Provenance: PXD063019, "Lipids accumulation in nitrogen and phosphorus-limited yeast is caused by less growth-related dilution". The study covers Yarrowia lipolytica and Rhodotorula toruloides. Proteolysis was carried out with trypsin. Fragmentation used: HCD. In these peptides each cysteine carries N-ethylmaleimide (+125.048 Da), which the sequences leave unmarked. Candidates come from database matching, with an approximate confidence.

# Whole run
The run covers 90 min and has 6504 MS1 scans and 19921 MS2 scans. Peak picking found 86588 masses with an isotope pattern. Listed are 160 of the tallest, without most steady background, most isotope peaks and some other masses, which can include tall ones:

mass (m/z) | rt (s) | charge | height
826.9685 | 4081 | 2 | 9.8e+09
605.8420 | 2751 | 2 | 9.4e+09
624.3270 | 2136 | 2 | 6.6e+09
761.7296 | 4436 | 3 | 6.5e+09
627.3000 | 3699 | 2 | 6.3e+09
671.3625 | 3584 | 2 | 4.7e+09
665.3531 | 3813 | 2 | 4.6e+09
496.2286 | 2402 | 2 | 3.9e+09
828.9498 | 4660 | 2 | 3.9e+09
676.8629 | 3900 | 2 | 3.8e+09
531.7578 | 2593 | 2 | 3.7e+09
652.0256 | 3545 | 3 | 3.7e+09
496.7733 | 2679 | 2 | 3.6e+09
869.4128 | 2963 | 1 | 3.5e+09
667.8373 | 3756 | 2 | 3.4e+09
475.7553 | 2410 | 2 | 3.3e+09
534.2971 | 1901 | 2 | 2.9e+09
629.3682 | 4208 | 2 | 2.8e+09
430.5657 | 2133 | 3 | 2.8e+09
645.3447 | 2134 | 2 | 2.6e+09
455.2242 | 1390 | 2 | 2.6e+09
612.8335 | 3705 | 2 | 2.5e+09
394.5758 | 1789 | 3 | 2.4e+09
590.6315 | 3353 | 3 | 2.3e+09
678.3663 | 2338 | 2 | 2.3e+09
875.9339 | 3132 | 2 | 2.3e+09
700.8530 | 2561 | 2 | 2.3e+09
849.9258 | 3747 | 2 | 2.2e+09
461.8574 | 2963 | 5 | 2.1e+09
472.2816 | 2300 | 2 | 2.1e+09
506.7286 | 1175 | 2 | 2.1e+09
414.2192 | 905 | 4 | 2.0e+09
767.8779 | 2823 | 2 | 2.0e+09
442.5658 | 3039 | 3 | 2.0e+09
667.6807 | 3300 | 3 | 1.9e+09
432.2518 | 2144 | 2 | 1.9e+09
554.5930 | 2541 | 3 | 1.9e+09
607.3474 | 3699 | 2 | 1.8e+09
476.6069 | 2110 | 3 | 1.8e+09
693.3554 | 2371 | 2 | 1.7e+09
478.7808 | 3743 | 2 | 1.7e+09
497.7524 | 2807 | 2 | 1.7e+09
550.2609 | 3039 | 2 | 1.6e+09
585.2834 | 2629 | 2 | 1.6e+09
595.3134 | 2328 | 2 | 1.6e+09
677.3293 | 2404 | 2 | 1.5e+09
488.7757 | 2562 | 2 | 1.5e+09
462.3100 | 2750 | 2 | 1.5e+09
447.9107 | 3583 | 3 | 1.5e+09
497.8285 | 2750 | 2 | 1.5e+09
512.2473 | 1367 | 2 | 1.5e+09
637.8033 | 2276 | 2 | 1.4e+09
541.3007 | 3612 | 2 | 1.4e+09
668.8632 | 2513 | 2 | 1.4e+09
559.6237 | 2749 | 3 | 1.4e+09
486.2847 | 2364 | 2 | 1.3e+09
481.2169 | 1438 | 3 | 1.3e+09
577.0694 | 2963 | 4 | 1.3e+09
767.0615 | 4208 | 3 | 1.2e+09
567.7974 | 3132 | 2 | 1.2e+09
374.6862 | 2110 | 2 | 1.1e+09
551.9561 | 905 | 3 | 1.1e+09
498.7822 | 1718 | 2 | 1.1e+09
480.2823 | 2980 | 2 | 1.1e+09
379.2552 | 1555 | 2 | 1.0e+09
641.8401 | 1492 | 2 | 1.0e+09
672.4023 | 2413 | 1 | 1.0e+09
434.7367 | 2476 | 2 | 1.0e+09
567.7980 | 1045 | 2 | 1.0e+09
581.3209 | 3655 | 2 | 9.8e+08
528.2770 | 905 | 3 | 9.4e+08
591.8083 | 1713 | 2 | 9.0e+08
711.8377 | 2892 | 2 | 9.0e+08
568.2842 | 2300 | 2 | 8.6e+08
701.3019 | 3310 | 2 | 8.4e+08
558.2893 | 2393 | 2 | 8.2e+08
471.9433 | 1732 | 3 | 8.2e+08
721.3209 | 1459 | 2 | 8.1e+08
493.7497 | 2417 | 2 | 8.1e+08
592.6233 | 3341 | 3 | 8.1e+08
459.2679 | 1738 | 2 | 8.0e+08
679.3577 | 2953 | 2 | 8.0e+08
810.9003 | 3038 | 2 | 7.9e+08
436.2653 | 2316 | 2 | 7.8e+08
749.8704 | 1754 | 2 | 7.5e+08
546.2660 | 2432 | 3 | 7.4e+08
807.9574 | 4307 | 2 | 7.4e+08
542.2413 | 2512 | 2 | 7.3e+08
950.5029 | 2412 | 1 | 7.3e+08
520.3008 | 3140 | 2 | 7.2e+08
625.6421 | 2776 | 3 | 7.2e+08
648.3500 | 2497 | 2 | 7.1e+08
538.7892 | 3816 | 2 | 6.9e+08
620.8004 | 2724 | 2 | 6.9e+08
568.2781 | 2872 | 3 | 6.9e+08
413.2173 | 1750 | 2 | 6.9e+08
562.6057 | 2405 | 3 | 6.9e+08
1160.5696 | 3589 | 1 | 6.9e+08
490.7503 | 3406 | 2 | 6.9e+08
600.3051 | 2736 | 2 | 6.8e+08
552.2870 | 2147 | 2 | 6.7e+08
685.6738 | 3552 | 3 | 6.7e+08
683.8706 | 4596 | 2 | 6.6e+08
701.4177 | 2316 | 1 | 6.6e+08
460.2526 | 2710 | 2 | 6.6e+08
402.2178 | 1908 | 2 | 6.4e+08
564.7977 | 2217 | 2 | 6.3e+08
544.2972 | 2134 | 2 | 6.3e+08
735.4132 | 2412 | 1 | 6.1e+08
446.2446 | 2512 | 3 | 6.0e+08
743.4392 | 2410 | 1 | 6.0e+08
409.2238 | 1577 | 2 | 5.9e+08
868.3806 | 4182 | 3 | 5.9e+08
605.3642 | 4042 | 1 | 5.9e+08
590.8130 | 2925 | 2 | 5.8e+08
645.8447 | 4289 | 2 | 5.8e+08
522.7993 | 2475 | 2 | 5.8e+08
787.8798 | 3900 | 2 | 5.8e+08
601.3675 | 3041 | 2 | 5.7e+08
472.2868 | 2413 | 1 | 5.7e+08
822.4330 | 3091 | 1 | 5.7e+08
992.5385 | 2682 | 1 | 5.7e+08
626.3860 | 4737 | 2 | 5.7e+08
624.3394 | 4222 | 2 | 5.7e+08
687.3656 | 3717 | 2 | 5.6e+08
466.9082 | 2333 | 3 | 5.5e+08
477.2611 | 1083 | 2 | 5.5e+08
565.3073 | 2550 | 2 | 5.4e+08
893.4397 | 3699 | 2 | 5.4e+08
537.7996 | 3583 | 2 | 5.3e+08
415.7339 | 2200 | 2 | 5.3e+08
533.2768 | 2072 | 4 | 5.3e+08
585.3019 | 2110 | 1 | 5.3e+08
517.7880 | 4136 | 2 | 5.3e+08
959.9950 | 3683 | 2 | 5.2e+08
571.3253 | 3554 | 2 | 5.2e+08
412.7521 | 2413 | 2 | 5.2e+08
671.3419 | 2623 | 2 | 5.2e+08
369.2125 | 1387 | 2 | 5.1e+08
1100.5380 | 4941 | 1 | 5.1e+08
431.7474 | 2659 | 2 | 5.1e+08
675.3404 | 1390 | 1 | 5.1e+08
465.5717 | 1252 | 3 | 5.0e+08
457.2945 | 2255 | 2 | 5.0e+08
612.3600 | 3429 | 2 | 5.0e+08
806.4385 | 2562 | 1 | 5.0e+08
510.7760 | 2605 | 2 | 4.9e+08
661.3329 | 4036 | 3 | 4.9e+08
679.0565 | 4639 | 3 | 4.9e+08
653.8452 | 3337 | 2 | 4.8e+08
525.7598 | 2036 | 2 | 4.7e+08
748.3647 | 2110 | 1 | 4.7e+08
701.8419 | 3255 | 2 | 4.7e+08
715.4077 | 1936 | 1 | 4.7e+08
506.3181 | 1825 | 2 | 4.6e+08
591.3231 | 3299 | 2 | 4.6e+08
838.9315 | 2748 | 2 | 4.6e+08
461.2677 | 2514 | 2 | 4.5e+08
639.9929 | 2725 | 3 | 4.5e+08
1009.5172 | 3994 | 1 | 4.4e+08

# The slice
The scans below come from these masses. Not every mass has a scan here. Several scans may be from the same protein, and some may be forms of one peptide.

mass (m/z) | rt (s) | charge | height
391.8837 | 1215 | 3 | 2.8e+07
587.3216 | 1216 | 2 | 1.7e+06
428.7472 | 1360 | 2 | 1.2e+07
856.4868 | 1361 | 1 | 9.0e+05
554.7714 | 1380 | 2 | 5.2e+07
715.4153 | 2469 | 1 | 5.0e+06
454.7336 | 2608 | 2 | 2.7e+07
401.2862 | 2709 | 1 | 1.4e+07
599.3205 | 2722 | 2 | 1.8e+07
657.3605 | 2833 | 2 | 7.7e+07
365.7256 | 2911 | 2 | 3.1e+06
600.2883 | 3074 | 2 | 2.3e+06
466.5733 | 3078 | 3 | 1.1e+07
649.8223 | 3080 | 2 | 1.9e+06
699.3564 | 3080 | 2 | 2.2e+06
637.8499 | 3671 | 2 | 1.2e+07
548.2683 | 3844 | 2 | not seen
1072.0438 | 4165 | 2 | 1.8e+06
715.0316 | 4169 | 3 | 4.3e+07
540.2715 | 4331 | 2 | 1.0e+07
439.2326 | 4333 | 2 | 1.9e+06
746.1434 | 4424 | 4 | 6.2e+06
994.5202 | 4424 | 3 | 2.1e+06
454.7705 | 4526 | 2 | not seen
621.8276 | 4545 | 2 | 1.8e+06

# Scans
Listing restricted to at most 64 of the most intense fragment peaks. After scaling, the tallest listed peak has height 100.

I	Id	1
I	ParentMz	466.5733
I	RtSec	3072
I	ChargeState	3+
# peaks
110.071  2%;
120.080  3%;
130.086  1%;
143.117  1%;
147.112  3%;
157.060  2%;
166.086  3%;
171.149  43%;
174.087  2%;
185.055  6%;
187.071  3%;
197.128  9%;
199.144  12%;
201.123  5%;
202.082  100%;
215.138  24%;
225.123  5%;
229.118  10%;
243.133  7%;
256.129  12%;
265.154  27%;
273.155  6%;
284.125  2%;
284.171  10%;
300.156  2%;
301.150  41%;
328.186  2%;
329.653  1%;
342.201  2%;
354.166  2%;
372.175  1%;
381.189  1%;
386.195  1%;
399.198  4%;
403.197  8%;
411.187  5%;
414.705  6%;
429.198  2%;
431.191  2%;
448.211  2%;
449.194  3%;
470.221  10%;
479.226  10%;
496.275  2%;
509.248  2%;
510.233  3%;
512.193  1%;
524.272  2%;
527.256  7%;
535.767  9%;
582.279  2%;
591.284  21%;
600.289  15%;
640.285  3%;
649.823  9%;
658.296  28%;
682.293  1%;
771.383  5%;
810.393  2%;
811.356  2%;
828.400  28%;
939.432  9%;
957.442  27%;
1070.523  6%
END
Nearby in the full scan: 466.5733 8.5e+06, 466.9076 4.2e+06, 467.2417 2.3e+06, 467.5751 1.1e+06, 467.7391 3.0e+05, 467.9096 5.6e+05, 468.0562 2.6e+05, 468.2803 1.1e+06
Assignment: VVEIEGIMQDHK, 99%
Source protein: Tyrosine--tRNA ligase (FGENESH: predicted gene_3.341, A0A0K3C8H5)
Fragment assignments:
  110.071 Imm-H
  130.086 y1-NH3+
  147.112 y1+
  171.149 a2+
  187.071 internal-EG
  199.144 b2+
  201.123 internal-VE-CO
  215.138 internal-EI-CO
  225.123 internal-EI-H2O
  229.118 internal-VE
  243.133 internal-EI
  284.171 y2+
  300.156 internal-IEG
  328.186 b3+
  329.653 y5++
  342.201 internal-VEI
  354.166 internal-EIE-H2O
  372.175 internal-EIE
  381.189 y3-H2O+
  386.195 y6++
  399.198 y3+
  414.705 y7++
  429.198 internal-EIEG
  431.191 internal-EGIM
  470.221 y8-H2O++
  479.226 y8++
  509.248 y4-H2O+
  510.233 y4-NH3+
  512.193 internal-MQDH
  527.256 y4+
  535.767 y9++
  591.284 y10-H2O++
  600.289 y10++
  640.285 y5-H2O+
  649.823 y11++
  658.296 y5+
  771.383 y6+
  810.393 y7-H2O+
  828.400 y7+
  939.432 y8-H2O+
  957.442 y8+
  1070.523 y9+

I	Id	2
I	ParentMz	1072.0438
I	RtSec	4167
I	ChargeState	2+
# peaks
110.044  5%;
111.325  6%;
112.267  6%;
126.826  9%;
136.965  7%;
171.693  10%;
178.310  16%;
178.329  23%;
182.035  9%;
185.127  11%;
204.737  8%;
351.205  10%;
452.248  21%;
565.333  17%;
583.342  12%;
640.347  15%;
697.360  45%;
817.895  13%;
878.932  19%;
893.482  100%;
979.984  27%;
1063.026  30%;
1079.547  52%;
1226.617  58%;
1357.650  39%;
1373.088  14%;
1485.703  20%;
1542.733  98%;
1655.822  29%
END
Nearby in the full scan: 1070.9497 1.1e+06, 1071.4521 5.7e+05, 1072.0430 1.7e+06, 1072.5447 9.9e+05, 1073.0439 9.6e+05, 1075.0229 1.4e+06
Assignment: LATTTLGQMFGEPVGHGDLAK, 99%
Source protein: Cohesin-associated protein Pds5 (AAT19DRAFT_9437, A0A2T0A261)
Fragment assignments:
  185.127 b2+
  583.342 b6-H2O+
  640.347 y6+
  697.360 y7+
  878.932 y17++
  893.482 y9+
  979.984 y19++
  1063.026 parent-H2O++
  1079.547 y11+
  1226.617 y12+
  1357.650 y13+
  1485.703 y14+
  1542.733 y15+
  1655.822 y16+

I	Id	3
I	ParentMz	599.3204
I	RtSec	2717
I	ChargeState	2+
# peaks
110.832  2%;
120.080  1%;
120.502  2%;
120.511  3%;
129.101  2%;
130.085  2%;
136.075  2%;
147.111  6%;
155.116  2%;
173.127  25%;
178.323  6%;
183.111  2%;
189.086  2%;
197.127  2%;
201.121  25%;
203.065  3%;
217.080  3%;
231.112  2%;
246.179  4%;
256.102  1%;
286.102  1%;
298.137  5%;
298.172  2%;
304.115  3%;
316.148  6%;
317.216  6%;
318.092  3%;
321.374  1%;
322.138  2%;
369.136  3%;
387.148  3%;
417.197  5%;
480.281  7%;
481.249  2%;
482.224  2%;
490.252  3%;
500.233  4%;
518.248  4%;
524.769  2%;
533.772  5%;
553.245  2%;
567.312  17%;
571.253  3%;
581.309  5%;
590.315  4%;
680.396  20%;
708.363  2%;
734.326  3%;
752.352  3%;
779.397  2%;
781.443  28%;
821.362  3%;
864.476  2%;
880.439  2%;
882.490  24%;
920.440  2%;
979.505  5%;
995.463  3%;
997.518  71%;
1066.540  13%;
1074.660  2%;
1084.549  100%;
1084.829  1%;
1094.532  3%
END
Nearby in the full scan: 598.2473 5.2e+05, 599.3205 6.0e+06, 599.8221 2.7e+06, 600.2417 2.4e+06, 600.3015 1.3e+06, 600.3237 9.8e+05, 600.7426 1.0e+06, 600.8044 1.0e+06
Assignment: ISDTTLSYAVK, 99%
Source protein: Myotubularin phosphatase domain-containing protein (Rt10032_c09g3899, A0A511KHN1)
Fragment assignments:
  129.101 y1-H2O+
  130.085 y1-NH3+
  136.075 Imm-Y
  147.111 y1+
  173.127 a2+
  183.111 b2-H2O+
  189.086 internal-DT-CO
  201.121 b2+
  203.065 internal-SD
  217.080 internal-DT
  246.179 y2+
  286.102 internal-SDT-H2O
  298.137 b3-H2O+
  304.115 internal-SDT
  316.148 b3+
  317.216 y3+
  322.138 internal-SYA
  417.197 b4+
  480.281 y4+
  490.252 y9-H2O++
  500.233 b5-H2O+
  518.248 b5+
  533.772 y10-H2O++
  567.312 y5+
  590.315 parent-H2O++
  680.396 y6+
  781.443 y7+
  864.476 y8-H2O+
  882.490 y8+
  979.505 y9-H2O+
  997.518 y9+
  1066.540 y10-H2O+
  1084.549 y10+

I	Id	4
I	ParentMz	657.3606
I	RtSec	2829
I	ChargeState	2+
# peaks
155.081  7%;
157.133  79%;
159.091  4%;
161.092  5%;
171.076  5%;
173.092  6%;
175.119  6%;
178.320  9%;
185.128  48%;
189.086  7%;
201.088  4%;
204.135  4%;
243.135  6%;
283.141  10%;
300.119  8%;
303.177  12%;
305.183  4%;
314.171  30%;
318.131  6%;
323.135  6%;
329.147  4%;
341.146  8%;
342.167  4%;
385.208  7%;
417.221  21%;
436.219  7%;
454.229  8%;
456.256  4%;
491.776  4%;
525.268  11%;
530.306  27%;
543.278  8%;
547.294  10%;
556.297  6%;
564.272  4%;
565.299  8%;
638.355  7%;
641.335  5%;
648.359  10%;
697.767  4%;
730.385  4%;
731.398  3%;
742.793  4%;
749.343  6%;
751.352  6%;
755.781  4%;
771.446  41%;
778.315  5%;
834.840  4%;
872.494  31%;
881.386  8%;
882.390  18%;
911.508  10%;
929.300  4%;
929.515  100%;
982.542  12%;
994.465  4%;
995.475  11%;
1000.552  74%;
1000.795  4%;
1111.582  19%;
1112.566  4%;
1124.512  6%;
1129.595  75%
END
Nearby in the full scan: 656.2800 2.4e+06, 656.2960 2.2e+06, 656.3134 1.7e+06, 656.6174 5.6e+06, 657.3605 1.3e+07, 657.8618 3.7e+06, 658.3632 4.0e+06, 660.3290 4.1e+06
Assignment: AIEAGTIQLNGAR, 99%
Source protein: Tyrosine--tRNA ligase (FGENESH: predicted gene_3.341, A0A0K3C8H5)
Fragment assignments:
  157.133 a2+
  173.092 internal-EA-CO
  175.119 y1+
  185.128 b2+
  201.088 internal-EA
  243.135 internal-IE
  303.177 y3+
  314.171 b3+
  385.208 b4+
  417.221 y4+
  456.256 y9-H2O++
  491.776 y10-H2O++
  525.268 b6-H2O+
  530.306 y5+
  543.278 b6+
  556.297 y11-H2O++
  565.299 y11++
  638.355 b7-H2O+
  641.335 y6-NH3+
  648.359 parent-H2O++
  771.446 y7+
  872.494 y8+
  911.508 y9-H2O+
  929.515 y9+
  982.542 y10-H2O+
  1000.552 y10+
  1111.582 y11-H2O+
  1112.566 y11-NH3+
  1129.595 y11+

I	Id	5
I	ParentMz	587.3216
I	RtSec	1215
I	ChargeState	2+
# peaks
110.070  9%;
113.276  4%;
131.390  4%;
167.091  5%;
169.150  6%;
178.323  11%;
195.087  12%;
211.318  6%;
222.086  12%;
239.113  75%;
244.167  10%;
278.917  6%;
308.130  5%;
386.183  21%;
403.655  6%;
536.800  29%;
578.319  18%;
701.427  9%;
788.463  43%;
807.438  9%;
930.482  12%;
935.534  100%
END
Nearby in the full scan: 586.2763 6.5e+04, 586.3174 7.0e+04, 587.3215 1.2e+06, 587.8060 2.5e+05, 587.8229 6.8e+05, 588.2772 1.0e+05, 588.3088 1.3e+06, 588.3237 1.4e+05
Assignment: THFSSTLRPK, 99%
Source protein: Signal recognition particle subunit SRP14 (FGENESH: predicted gene_1.490, A0A0K3C4R3)
Fragment assignments:
  110.070 Imm-H
  239.113 b2+
  244.167 y2+
  386.183 b3+
  536.800 y9++
  578.319 parent-H2O++
  701.427 y6+
  788.463 y7+
  930.482 b8+
  935.534 y8+

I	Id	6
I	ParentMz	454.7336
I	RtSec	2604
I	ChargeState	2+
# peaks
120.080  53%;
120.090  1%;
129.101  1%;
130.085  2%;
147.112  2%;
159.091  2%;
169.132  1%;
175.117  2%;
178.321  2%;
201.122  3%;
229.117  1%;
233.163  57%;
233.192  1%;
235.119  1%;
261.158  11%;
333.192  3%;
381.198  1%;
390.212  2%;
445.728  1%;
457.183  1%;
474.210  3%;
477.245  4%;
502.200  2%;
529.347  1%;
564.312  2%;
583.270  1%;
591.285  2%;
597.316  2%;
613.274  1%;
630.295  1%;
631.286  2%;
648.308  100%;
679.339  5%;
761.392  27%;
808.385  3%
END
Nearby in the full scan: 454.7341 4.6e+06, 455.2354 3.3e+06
Assignment: FLGNSGWK, 99%
Source protein: U3 small nucleolar RNA-associated protein 10 (FGENESH: predicted gene_13.77, A0A0K3CT51)
Fragment assignments:
  120.080 Imm-F
  129.101 y1-H2O+
  130.085 y1-NH3+
  147.112 y1+
  159.091 Imm-W
  233.163 a2+
  261.158 b2+
  333.192 y2+
  381.198 y7++
  390.212 y3+
  445.728 parent-H2O++
  477.245 y4+
  591.285 y5+
  630.295 y6-H2O+
  631.286 y6-NH3+
  648.308 y6+
  761.392 y7+

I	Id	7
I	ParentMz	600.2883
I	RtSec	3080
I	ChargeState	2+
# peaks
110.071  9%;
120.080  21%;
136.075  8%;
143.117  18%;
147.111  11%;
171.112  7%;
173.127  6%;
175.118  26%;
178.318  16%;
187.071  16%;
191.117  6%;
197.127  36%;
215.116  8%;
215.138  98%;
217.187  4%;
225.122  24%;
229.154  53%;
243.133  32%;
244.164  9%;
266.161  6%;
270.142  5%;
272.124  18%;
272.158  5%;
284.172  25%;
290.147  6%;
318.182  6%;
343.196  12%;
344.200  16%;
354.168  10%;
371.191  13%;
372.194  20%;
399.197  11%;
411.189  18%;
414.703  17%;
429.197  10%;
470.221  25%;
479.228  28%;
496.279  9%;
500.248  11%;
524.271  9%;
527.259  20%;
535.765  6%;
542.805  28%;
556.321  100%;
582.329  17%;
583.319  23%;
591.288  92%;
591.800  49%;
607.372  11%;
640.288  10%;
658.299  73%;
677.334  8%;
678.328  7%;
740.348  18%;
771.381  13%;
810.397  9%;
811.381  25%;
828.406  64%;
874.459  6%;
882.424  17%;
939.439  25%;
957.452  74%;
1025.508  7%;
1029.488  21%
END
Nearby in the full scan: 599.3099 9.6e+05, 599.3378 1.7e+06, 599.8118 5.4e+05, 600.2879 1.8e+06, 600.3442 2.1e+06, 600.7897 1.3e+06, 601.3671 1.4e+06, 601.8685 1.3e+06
Relative to scan 1, this peptide measures about 198.14 Da lighter. Recurring here: that scan's y4+, y5+, y6+, y7+, y7++, y8+, y8++ and y9++.
Assignment: EIEGIMQDHK, 99%
Source protein: Tyrosine--tRNA ligase (FGENESH: predicted gene_3.341, A0A0K3C8H5)
Fragment assignments:
  110.071 Imm-H
  143.117 internal-GI-CO
  147.111 y1+
  171.112 internal-GI
  187.071 internal-EG
  215.138 a2+
  225.122 b2-H2O+
  243.133 b2+
  266.161 y2-H2O+
  284.172 y2+
  354.168 b3-H2O+
  399.197 y3+
  411.189 b4-H2O+
  414.703 y7++
  429.197 b4+
  470.221 y8-H2O++
  479.228 y8++
  524.271 b5-H2O+
  527.259 y4+
  535.765 y9++
  591.288 parent-H2O++
  640.288 y5-H2O+
  658.299 y5+
  771.381 y6+
  810.397 y7-H2O+
  811.381 y7-NH3+
  828.406 y7+
  939.439 y8-H2O+
  957.452 y8+

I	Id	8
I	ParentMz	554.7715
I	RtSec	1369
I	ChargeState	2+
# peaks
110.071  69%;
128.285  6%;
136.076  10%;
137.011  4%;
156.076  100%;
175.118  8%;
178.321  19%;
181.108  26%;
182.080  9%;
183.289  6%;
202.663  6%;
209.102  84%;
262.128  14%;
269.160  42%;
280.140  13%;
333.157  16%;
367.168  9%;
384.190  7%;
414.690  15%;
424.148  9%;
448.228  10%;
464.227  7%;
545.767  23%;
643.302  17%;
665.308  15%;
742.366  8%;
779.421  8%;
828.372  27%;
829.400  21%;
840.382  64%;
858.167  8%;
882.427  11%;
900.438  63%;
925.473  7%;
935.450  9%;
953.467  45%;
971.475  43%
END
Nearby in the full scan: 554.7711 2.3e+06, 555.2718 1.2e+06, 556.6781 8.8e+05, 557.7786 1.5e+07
Assignment: HAASVSTADLH, 99%
Source protein: U3 small nucleolar RNA-associated protein 10 (FGENESH: predicted gene_13.77, A0A0K3CT51)
Fragment assignments:
  110.071 Imm-H
  156.076 y1+
  181.108 a2+
  209.102 b2+
  262.128 b3-H2O+
  269.160 y2+
  280.140 b3+
  367.168 b4+
  384.190 y3+
  448.228 b5-H2O+
  545.767 parent-H2O++
  643.302 y6+
  742.366 y7+
  829.400 y8+
  840.382 b9+
  882.427 y9-H2O+
  900.438 y9+
  925.473 a10+
  935.450 b10-H2O+
  953.467 b10+
  971.475 y10+

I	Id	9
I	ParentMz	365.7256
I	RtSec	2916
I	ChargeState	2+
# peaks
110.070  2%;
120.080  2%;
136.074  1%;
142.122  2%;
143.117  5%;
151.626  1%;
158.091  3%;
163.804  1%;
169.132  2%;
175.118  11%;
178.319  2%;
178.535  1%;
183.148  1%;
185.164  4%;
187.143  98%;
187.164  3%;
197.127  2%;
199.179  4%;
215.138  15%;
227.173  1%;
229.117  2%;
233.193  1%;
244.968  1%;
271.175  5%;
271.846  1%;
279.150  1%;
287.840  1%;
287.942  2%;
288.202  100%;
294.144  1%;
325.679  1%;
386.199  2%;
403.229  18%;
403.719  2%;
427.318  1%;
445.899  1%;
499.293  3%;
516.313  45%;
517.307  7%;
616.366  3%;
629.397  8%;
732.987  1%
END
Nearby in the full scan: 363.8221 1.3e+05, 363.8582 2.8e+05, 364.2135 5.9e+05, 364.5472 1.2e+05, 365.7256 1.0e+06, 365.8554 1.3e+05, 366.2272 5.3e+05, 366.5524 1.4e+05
Assignment: none found

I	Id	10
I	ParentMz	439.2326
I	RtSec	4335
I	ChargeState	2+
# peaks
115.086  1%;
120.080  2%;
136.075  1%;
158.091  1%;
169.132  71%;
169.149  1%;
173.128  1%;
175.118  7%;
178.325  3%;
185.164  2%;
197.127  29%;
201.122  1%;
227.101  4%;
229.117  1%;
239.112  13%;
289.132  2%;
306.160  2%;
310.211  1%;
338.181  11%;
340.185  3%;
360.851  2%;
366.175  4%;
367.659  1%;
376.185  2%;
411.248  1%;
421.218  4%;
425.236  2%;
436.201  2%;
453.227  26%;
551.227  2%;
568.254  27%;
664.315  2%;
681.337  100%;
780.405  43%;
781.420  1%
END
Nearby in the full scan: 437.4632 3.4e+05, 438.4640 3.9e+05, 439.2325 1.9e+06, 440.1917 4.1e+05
Assignment: PVIDFMR, 99%
Source protein: U3 small nucleolar RNA-associated protein 10 (FGENESH: predicted gene_13.77, A0A0K3CT51)
Fragment assignments:
  120.080 Imm-F
  158.091 y1-NH3+
  169.132 a2+
  175.118 y1+
  197.127 b2+
  201.122 internal-ID-CO
  229.117 internal-ID
  289.132 y2-NH3+
  306.160 y2+
  310.211 b3+
  376.185 internal-IDF
  425.236 b4+
  436.201 y3-NH3+
  453.227 y3+
  551.227 y4-NH3+
  568.254 y4+
  664.315 y5-NH3+
  681.337 y5+
  780.405 y6+

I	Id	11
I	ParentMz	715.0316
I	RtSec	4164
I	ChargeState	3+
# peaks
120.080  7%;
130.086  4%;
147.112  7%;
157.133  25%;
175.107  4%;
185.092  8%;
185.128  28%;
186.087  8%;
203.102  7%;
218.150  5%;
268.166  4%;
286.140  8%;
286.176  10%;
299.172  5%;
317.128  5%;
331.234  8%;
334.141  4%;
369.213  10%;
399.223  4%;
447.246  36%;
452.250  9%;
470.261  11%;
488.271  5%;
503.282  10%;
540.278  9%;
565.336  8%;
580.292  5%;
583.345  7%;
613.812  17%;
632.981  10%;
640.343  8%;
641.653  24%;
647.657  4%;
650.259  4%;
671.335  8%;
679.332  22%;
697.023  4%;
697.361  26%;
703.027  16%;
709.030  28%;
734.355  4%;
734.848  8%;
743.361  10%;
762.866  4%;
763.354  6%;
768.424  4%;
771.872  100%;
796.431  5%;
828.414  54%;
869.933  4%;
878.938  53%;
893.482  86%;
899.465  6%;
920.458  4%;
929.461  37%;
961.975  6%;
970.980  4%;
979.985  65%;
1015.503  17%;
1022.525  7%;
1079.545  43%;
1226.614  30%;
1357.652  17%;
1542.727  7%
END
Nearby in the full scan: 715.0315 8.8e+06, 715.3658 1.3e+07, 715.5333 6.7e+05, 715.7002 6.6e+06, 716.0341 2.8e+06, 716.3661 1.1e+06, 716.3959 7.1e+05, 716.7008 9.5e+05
Same neutral mass as scan 2, in a different charge state and at about the same time. Recurring here: that scan's y7+, y9+, y11+, y12+, y13+, y15+, y17++ and y19++.
Assignment: LATTTLGQMFGEPVGHGDLAK, 99%
Source protein: Cohesin-associated protein Pds5 (AAT19DRAFT_9437, A0A2T0A261)
Fragment assignments:
  120.080 Imm-F
  130.086 y1-NH3+
  147.112 y1+
  157.133 a2+
  175.107 internal-TT-CO
  185.092 internal-TT-H2O
  185.128 b2+
  186.087 internal-GQ
  203.102 internal-TT
  218.150 y2+
  268.166 b3-H2O+
  286.140 internal-GDL
  286.176 b3+
  299.172 internal-LGQ
  317.128 internal-GQM
  331.234 y3+
  334.141 internal-FGE
  369.213 b4-H2O+
  447.246 y9++
  470.261 b5-H2O+
  488.271 b5+
  503.282 y5+
  540.278 y11++
  583.345 b6-H2O+
  613.812 y12++
  640.343 y6+
  679.332 y13++
  697.361 y7+
  709.030 parent-H2O+++
  734.355 y14-H2O++
  734.848 y14-NH3++
  743.361 y14++
  762.866 y15-H2O++
  763.354 y15-NH3++
  768.424 b8-H2O+
  771.872 y15++
  796.431 y8+
  828.414 y16++
  869.933 y17-H2O++
  878.938 y17++
  893.482 y9+
  899.465 b9-H2O+
  920.458 y18-H2O++
  929.461 y18++
  970.980 y19-H2O++
  979.985 y19++
  1015.503 y20++
  1022.525 y10+
  1079.545 y11+
  1226.614 y12+
  1357.652 y13+
  1542.727 y15+

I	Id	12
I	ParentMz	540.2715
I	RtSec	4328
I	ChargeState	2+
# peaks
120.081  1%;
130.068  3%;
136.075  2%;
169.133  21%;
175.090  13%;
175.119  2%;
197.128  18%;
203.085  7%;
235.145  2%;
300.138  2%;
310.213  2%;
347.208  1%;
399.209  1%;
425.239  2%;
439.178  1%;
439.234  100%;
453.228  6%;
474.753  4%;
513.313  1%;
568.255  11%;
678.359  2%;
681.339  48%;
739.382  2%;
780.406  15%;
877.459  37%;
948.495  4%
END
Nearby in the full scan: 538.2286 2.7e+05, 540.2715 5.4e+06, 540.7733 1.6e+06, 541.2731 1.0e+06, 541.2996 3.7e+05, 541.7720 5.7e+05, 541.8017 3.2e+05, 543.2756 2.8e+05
Against scan 10, this peptide measures about 202.08 Da heavier. Shared peaks include that scan's y1+, y3+, y4+, y5+ and y6+. Moved by the same mass: that scan's b2+ to 399.209 (b4+ here).
Assignment: MAPVIDFMR, 99%
Source protein: U3 small nucleolar RNA-associated protein 10 (FGENESH: predicted gene_13.77, A0A0K3CT51)
Fragment assignments:
  120.081 Imm-F
  169.133 internal-PV-CO
  175.090 a2+
  175.119 y1+
  197.128 internal-PV
  203.085 b2+
  300.138 b3+
  310.213 internal-PVI
  399.209 b4+
  425.239 internal-PVID
  439.234 y7++
  453.228 y3+
  474.753 y8++
  568.255 y4+
  681.339 y5+
  780.406 y6+
  877.459 y7+
  948.495 y8+

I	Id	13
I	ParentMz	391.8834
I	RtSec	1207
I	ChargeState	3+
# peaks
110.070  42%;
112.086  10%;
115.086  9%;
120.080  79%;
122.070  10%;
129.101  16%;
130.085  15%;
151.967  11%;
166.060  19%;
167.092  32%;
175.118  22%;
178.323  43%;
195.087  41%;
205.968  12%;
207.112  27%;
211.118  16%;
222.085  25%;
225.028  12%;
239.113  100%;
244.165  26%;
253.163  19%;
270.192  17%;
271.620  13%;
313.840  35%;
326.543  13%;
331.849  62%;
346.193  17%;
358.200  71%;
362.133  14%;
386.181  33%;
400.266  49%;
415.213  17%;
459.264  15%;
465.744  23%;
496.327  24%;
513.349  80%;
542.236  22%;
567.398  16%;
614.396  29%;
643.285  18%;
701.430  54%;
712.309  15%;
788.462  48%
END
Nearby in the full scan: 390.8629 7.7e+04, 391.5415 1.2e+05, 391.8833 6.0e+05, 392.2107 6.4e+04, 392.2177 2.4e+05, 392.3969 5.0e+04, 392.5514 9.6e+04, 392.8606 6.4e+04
Same neutral mass as scan 5, in a different charge state and at about the same time. The peaks in common include scan 5's b2+, b3+, y2+, y6+ and y7+.
Assignment: THFSSTLRPK, 99%
Source protein: Signal recognition particle subunit SRP14 (FGENESH: predicted gene_1.490, A0A0K3C4R3)
Fragment assignments:
  110.070 Imm-H
  112.086 Imm-R-NH3
  120.080 Imm-F
  129.101 y1-H2O+
  130.085 y1-NH3+
  211.118 a2+
  239.113 b2+
  244.165 y2+
  270.192 internal-LR
  271.620 b5-H2O++
  358.200 y9+++
  386.181 b3+
  400.266 y3+
  459.264 y8-H2O++
  465.744 b8++
  496.327 y4-NH3+
  513.349 y4+
  542.236 b5-H2O+
  614.396 y5+
  643.285 b6-H2O+
  701.430 y6+
  788.462 y7+

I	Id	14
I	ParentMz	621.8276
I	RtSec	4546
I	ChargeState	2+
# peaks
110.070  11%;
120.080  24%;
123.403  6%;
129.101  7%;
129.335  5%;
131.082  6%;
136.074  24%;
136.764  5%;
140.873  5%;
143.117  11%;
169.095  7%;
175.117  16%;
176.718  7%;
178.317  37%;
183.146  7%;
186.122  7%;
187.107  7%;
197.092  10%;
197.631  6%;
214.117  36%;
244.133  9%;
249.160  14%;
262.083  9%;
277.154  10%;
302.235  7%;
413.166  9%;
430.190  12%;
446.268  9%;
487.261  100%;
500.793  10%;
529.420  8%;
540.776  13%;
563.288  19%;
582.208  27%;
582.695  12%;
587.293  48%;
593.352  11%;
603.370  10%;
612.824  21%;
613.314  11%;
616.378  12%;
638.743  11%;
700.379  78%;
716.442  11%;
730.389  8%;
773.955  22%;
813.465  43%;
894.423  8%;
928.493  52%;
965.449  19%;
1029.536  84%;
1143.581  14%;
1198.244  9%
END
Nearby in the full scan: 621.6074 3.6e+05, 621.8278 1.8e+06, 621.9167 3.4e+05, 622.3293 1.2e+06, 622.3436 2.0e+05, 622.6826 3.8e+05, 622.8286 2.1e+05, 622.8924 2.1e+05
Assignment: VNTDILACIR, 99%
Source protein: U3 small nucleolar RNA-associated protein 10 (FGENESH: predicted gene_13.77, A0A0K3CT51)
Fragment assignments:
  175.117 y1+
  186.122 a2+
  197.092 b2-NH3+
  214.117 b2+
  413.166 b4-NH3+
  430.190 b4+
  563.288 y9-H2O++
  587.293 y4+
  612.824 parent-H2O++
  613.314 parent-NH3++
  700.379 y5+
  813.465 y6+
  928.493 y7+
  1029.536 y8+
  1143.581 y9+

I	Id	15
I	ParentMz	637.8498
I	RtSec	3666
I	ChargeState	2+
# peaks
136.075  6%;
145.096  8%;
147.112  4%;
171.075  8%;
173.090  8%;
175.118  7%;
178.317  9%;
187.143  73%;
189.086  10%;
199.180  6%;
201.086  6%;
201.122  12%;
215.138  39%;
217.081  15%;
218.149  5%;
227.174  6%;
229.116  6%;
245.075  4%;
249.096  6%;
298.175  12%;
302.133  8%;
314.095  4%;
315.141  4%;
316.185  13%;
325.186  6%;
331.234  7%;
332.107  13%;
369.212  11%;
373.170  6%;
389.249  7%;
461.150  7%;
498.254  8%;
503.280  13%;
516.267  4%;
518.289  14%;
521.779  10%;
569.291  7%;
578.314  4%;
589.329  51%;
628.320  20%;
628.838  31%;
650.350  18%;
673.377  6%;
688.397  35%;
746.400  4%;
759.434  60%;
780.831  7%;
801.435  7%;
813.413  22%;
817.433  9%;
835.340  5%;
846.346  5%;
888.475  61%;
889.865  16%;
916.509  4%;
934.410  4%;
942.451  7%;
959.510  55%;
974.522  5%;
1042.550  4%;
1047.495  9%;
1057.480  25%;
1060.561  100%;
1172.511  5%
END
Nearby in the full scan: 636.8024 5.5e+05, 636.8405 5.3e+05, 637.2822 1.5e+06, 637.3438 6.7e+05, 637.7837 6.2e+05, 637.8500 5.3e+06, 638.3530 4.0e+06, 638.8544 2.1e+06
Assignment: TLTAEAVAETLR, 99%
Source protein: AAA+ ATPase domain-containing protein (AAT19DRAFT_11767, A0A2S9ZWJ3)
Fragment assignments:
  145.096 internal-TA-CO
  173.090 internal-TA
  175.118 y1+
  187.143 a2+
  201.086 internal-AE
  215.138 b2+
  298.175 b3-H2O+
  302.133 internal-TAE
  316.185 b3+
  369.212 b4-H2O+
  373.170 internal-TAEA
  389.249 y3+
  498.254 b5-H2O+
  516.267 b5+
  518.289 y4+
  521.779 y10-H2O++
  569.291 b6-H2O+
  578.314 y11-H2O++
  589.329 y5+
  628.838 parent-H2O++
  688.397 y6+
  759.434 y7+
  888.475 y8+
  959.510 y9+
  1042.550 y10-H2O+
  1060.561 y10+
Probable co-eluting peptide: TDDEYFGDLAK [z=2] - y1+ 147.112, b2+ 217.081, y2+ 218.149, y3+ 331.234, b3+ 332.107, b4+ 461.150, y5+ 503.280, y6+ 650.350, y7+ 813.413, y8+ 942.451, y9+ 1057.480, y10+ 1172.511

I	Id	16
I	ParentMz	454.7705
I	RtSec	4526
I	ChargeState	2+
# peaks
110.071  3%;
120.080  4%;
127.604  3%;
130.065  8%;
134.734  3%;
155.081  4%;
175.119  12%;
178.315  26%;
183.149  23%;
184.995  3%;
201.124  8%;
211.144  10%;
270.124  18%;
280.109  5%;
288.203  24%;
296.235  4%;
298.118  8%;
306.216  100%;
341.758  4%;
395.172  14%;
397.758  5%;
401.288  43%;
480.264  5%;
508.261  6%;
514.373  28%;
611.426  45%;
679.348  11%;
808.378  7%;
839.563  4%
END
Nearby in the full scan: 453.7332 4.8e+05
Assignment: [Glu->pyro-Glu]-EWPLLIR, 75%; something unlisted, 25%
Source protein: Signal recognition particle subunit SRP14 (FGENESH: predicted gene_1.490, A0A0K3C4R3), if the peptide is right
Fragment assignments:
  175.119 y1+
  183.149 internal-PL-CO
  211.144 internal-PL
  270.124 a2+
  280.109 b2-H2O+
  288.203 y2+
  298.118 b2+
  306.216 y5++
  395.172 b3+
  401.288 y3+
  480.264 a4+
  508.261 b4+
  514.373 y4+
  611.426 y5+

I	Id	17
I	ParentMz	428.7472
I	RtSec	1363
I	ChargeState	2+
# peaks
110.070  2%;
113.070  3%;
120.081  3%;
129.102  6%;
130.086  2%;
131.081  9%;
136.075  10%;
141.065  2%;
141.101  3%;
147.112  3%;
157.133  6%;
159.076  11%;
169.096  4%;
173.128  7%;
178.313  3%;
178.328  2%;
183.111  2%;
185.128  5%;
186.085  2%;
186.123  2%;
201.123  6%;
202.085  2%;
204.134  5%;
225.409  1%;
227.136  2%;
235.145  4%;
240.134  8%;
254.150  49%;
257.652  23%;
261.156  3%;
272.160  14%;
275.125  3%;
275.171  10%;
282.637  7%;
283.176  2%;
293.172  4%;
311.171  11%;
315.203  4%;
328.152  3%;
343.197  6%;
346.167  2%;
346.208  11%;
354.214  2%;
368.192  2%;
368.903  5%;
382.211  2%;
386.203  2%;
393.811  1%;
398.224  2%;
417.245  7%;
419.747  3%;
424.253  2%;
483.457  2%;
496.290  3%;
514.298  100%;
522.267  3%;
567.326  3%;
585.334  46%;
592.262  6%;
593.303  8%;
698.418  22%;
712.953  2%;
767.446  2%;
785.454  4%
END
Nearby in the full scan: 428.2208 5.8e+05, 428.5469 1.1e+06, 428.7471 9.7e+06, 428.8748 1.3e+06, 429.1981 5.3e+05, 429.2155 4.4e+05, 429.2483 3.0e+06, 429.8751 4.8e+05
Assignment: ASLAPAAAGK, 99%
Source protein: U3 small nucleolar RNA-associated protein 10 (FGENESH: predicted gene_13.77, A0A0K3CT51)
Fragment assignments:
  129.102 y1-H2O+
  130.086 y1-NH3+
  131.081 a2+
  141.065 b2-H2O+
  141.101 internal-AP-CO
  147.112 y1+
  157.133 internal-LA-CO
  159.076 b2+
  169.096 internal-AP
  173.128 internal-SL-CO
  183.111 internal-SL-H2O
  185.128 internal-LA
  186.123 y2-H2O+
  201.123 internal-SL
  204.134 y2+
  240.134 internal-APA
  254.150 b3-H2O+
  257.652 y6++
  272.160 b3+
  275.171 y3+
  293.172 y7++
  311.171 internal-APAA
  315.203 a4+
  343.197 b4+
  346.208 y4+
  368.192 internal-PAAAG
  417.245 y5+
  419.747 parent-H2O++
  514.298 y6+
  585.334 y7+
  698.418 y8+
  767.446 y9-H2O+
  785.454 y9+

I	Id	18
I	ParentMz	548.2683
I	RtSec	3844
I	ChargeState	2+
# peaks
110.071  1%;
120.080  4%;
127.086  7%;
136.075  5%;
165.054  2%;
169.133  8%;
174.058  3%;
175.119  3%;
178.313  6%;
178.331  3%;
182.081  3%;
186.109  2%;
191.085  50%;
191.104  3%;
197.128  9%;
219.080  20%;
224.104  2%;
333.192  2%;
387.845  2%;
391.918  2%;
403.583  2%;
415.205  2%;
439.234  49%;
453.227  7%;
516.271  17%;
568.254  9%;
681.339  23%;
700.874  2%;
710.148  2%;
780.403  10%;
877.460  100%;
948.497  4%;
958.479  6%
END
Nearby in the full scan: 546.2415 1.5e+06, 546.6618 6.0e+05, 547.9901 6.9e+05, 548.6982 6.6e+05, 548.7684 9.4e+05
Compared with scan 12, the neutral mass is about 15.99 Da heavier. The peaks in common include scan 12's y1+, y3+, y4+, y5+, y6+, y7+, y7++ and y8+. Shifted by that mass: scan 12's b2+ to 219.080, b4+ to 415.205.
Assignment: M[Oxidation]APVIDFMR, 99%
Source protein: U3 small nucleolar RNA-associated protein 10 (FGENESH: predicted gene_13.77, A0A0K3CT51)
Fragment assignments:
  120.080 Imm-F
  169.133 internal-PV-CO
  175.119 y1+
  191.085 a2+
  197.128 internal-PV
  219.080 b2+
  415.205 b4+
  439.234 y7++
  453.227 y3+
  516.271 parent-CH4SO++
  568.254 y4+
  681.339 y5+
  780.403 y6+
  877.460 y7+
  948.497 y8+

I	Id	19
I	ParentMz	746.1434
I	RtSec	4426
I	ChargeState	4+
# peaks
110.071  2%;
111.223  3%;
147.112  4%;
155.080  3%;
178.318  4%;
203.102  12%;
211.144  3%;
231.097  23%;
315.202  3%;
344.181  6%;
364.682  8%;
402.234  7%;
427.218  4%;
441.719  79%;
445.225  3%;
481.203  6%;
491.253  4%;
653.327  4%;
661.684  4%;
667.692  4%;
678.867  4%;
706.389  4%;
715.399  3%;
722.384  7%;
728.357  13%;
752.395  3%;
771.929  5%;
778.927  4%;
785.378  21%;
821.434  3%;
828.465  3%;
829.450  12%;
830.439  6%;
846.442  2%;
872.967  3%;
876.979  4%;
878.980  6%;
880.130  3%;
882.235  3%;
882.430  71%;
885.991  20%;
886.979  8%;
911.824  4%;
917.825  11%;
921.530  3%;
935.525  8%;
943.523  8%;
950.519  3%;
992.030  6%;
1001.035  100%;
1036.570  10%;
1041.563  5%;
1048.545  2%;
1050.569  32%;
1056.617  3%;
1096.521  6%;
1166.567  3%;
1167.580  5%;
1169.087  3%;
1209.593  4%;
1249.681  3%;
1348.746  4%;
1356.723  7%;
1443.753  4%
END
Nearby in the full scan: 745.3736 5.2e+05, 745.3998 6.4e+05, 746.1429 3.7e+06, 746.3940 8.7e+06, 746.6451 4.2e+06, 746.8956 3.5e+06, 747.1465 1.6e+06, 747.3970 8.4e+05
Assignment: TELTLSPSHLAVVHSSLLDVPGPNDSPAK, 99%
Source protein: U3 small nucleolar RNA-associated protein 10 (FGENESH: predicted gene_13.77, A0A0K3CT51)
Fragment assignments:
  110.071 Imm-H
  147.112 y1+
  155.080 internal-PG
  203.102 a2+
  231.097 b2+
  315.202 y3+
  344.181 b3+
  364.682 y7++
  402.234 y4+
  427.218 b4-H2O+
  441.719 y9++
  445.225 b4+
  481.203 internal-PGPND
  491.253 y10++
  667.692 b19+++
  728.357 y7+
  785.378 y8+
  821.434 b16-H2O++
  830.439 b16++
  846.442 y25+++
  880.130 y26+++
  882.430 y9+
  886.979 b17++
  917.825 y27+++
  943.523 b18++
  992.030 b19-H2O++
  1001.035 b19++
  1041.563 b20-H2O++
  1050.569 b20++
  1096.521 y11+
  1249.681 b12+
  1348.746 b13+

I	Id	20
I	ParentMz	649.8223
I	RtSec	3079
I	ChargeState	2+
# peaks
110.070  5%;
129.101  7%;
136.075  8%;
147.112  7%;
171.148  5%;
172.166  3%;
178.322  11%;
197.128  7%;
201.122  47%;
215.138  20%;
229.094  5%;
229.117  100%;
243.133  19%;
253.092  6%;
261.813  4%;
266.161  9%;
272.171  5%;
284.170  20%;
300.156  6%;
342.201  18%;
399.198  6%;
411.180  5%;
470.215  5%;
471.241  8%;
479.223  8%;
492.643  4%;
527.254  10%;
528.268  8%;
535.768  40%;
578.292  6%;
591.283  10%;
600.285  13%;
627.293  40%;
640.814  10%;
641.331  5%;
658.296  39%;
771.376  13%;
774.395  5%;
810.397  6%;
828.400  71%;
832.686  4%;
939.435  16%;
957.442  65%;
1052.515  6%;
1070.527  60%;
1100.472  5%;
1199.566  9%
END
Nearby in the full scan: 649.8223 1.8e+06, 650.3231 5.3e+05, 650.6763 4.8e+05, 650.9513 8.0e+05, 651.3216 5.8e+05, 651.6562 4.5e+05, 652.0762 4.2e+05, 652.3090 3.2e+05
Against scan 7, this peptide measures about 99.07 Da heavier. The peaks in common include scan 7's y3+, y4+, y5+, y6+, y7+, y8+, y8++ and y9++. Moved by the same mass: scan 7's b2+ to 342.201 (b3+ here), b4+ to 528.268 (b5+ here).
Assignment: VEIEGIMQDHK, 99%
Source protein: Tyrosine--tRNA ligase (FGENESH: predicted gene_3.341, A0A0K3C8H5)
Fragment assignments:
  110.070 Imm-H
  129.101 y1-H2O+
  147.112 y1+
  201.122 a2+
  215.138 internal-EI-CO
  229.117 b2+
  243.133 internal-EI
  253.092 internal-DH
  266.161 y2-H2O+
  284.170 y2+
  300.156 internal-IEG
  342.201 b3+
  399.198 y3+
  470.215 y8-H2O++
  471.241 b4+
  479.223 y8++
  527.254 y4+
  528.268 b5+
  535.768 y9++
  591.283 y10-H2O++
  600.285 y10++
  640.814 parent-H2O++
  658.296 y5+
  771.376 y6+
  810.397 y7-H2O+
  828.400 y7+
  939.435 y8-H2O+
  957.442 y8+
  1052.515 y9-H2O+
  1070.527 y9+
  1199.566 y10+

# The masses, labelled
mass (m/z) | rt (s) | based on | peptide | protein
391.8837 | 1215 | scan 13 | THFSSTLRPK | Signal recognition particle subunit SRP14 (A0A0K3C4R3)
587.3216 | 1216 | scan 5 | THFSSTLRPK | Signal recognition particle subunit SRP14 (A0A0K3C4R3)
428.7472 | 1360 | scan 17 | ASLAPAAAGK | U3 small nucleolar RNA-associated protein 10 (A0A0K3CT51)
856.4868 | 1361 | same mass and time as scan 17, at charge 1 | ASLAPAAAGK | U3 small nucleolar RNA-associated protein 10 (A0A0K3CT51)
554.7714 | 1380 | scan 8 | HAASVSTADLH | U3 small nucleolar RNA-associated protein 10 (A0A0K3CT51)
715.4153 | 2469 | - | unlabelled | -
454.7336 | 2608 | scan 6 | FLGNSGWK | U3 small nucleolar RNA-associated protein 10 (A0A0K3CT51)
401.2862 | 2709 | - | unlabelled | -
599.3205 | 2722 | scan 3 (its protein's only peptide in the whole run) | ISDTTLSYAVK | Myotubularin phosphatase domain-containing protein (A0A511KHN1) (rests on one peptide)
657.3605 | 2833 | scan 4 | AIEAGTIQLNGAR | Tyrosine--tRNA ligase (A0A0K3C8H5)
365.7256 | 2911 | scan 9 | unlabelled | -
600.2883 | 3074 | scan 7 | EIEGIMQDHK | Tyrosine--tRNA ligase (A0A0K3C8H5)
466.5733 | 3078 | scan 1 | VVEIEGIMQDHK | Tyrosine--tRNA ligase (A0A0K3C8H5)
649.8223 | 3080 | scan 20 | VEIEGIMQDHK | Tyrosine--tRNA ligase (A0A0K3C8H5)
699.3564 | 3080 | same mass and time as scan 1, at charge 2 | VVEIEGIMQDHK | Tyrosine--tRNA ligase (A0A0K3C8H5)
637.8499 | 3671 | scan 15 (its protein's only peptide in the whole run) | TLTAEAVAETLR | AAA+ ATPase domain-containing protein (A0A2S9ZWJ3) (rests on one peptide)
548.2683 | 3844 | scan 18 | M[Oxidation]APVIDFMR | U3 small nucleolar RNA-associated protein 10 (A0A0K3CT51)
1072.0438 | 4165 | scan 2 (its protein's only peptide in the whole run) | LATTTLGQMFGEPVGHGDLAK | Cohesin-associated protein Pds5 (A0A2T0A261) (rests on one peptide)
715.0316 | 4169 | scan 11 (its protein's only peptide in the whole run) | LATTTLGQMFGEPVGHGDLAK | Cohesin-associated protein Pds5 (A0A2T0A261) (rests on one peptide)
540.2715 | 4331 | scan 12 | MAPVIDFMR | U3 small nucleolar RNA-associated protein 10 (A0A0K3CT51)
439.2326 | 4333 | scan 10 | PVIDFMR | U3 small nucleolar RNA-associated protein 10 (A0A0K3CT51)
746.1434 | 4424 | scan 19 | TELTLSPSHLAVVHSSLLDVPGPNDSPAK | U3 small nucleolar RNA-associated protein 10 (A0A0K3CT51)
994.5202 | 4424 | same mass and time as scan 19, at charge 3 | TELTLSPSHLAVVHSSLLDVPGPNDSPAK | U3 small nucleolar RNA-associated protein 10 (A0A0K3CT51)
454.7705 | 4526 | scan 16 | [Glu->pyro-Glu]-EWPLLIR (uncertain) | Signal recognition particle subunit SRP14 (A0A0K3C4R3), if the peptide is right
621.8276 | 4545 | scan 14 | VNTDILACIR | U3 small nucleolar RNA-associated protein 10 (A0A0K3CT51)

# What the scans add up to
- Scans 1, 4, 7 and 20: 4 peptides of Tyrosine--tRNA ligase (FGENESH: predicted gene_3.341, A0A0K3C8H5). These scans cover residues 334-345 and 447-459 of its 495 residues.
- Scans 6, 8, 10, 12, 14, 17, 18 and 19: 7 peptides of U3 small nucleolar RNA-associated protein 10 (FGENESH: predicted gene_13.77, A0A0K3CT51). These scans cover residues 38-48, 334-341, 930-939, 983-1011, 1166-1175 and 1298-1306 of its 2114 residues.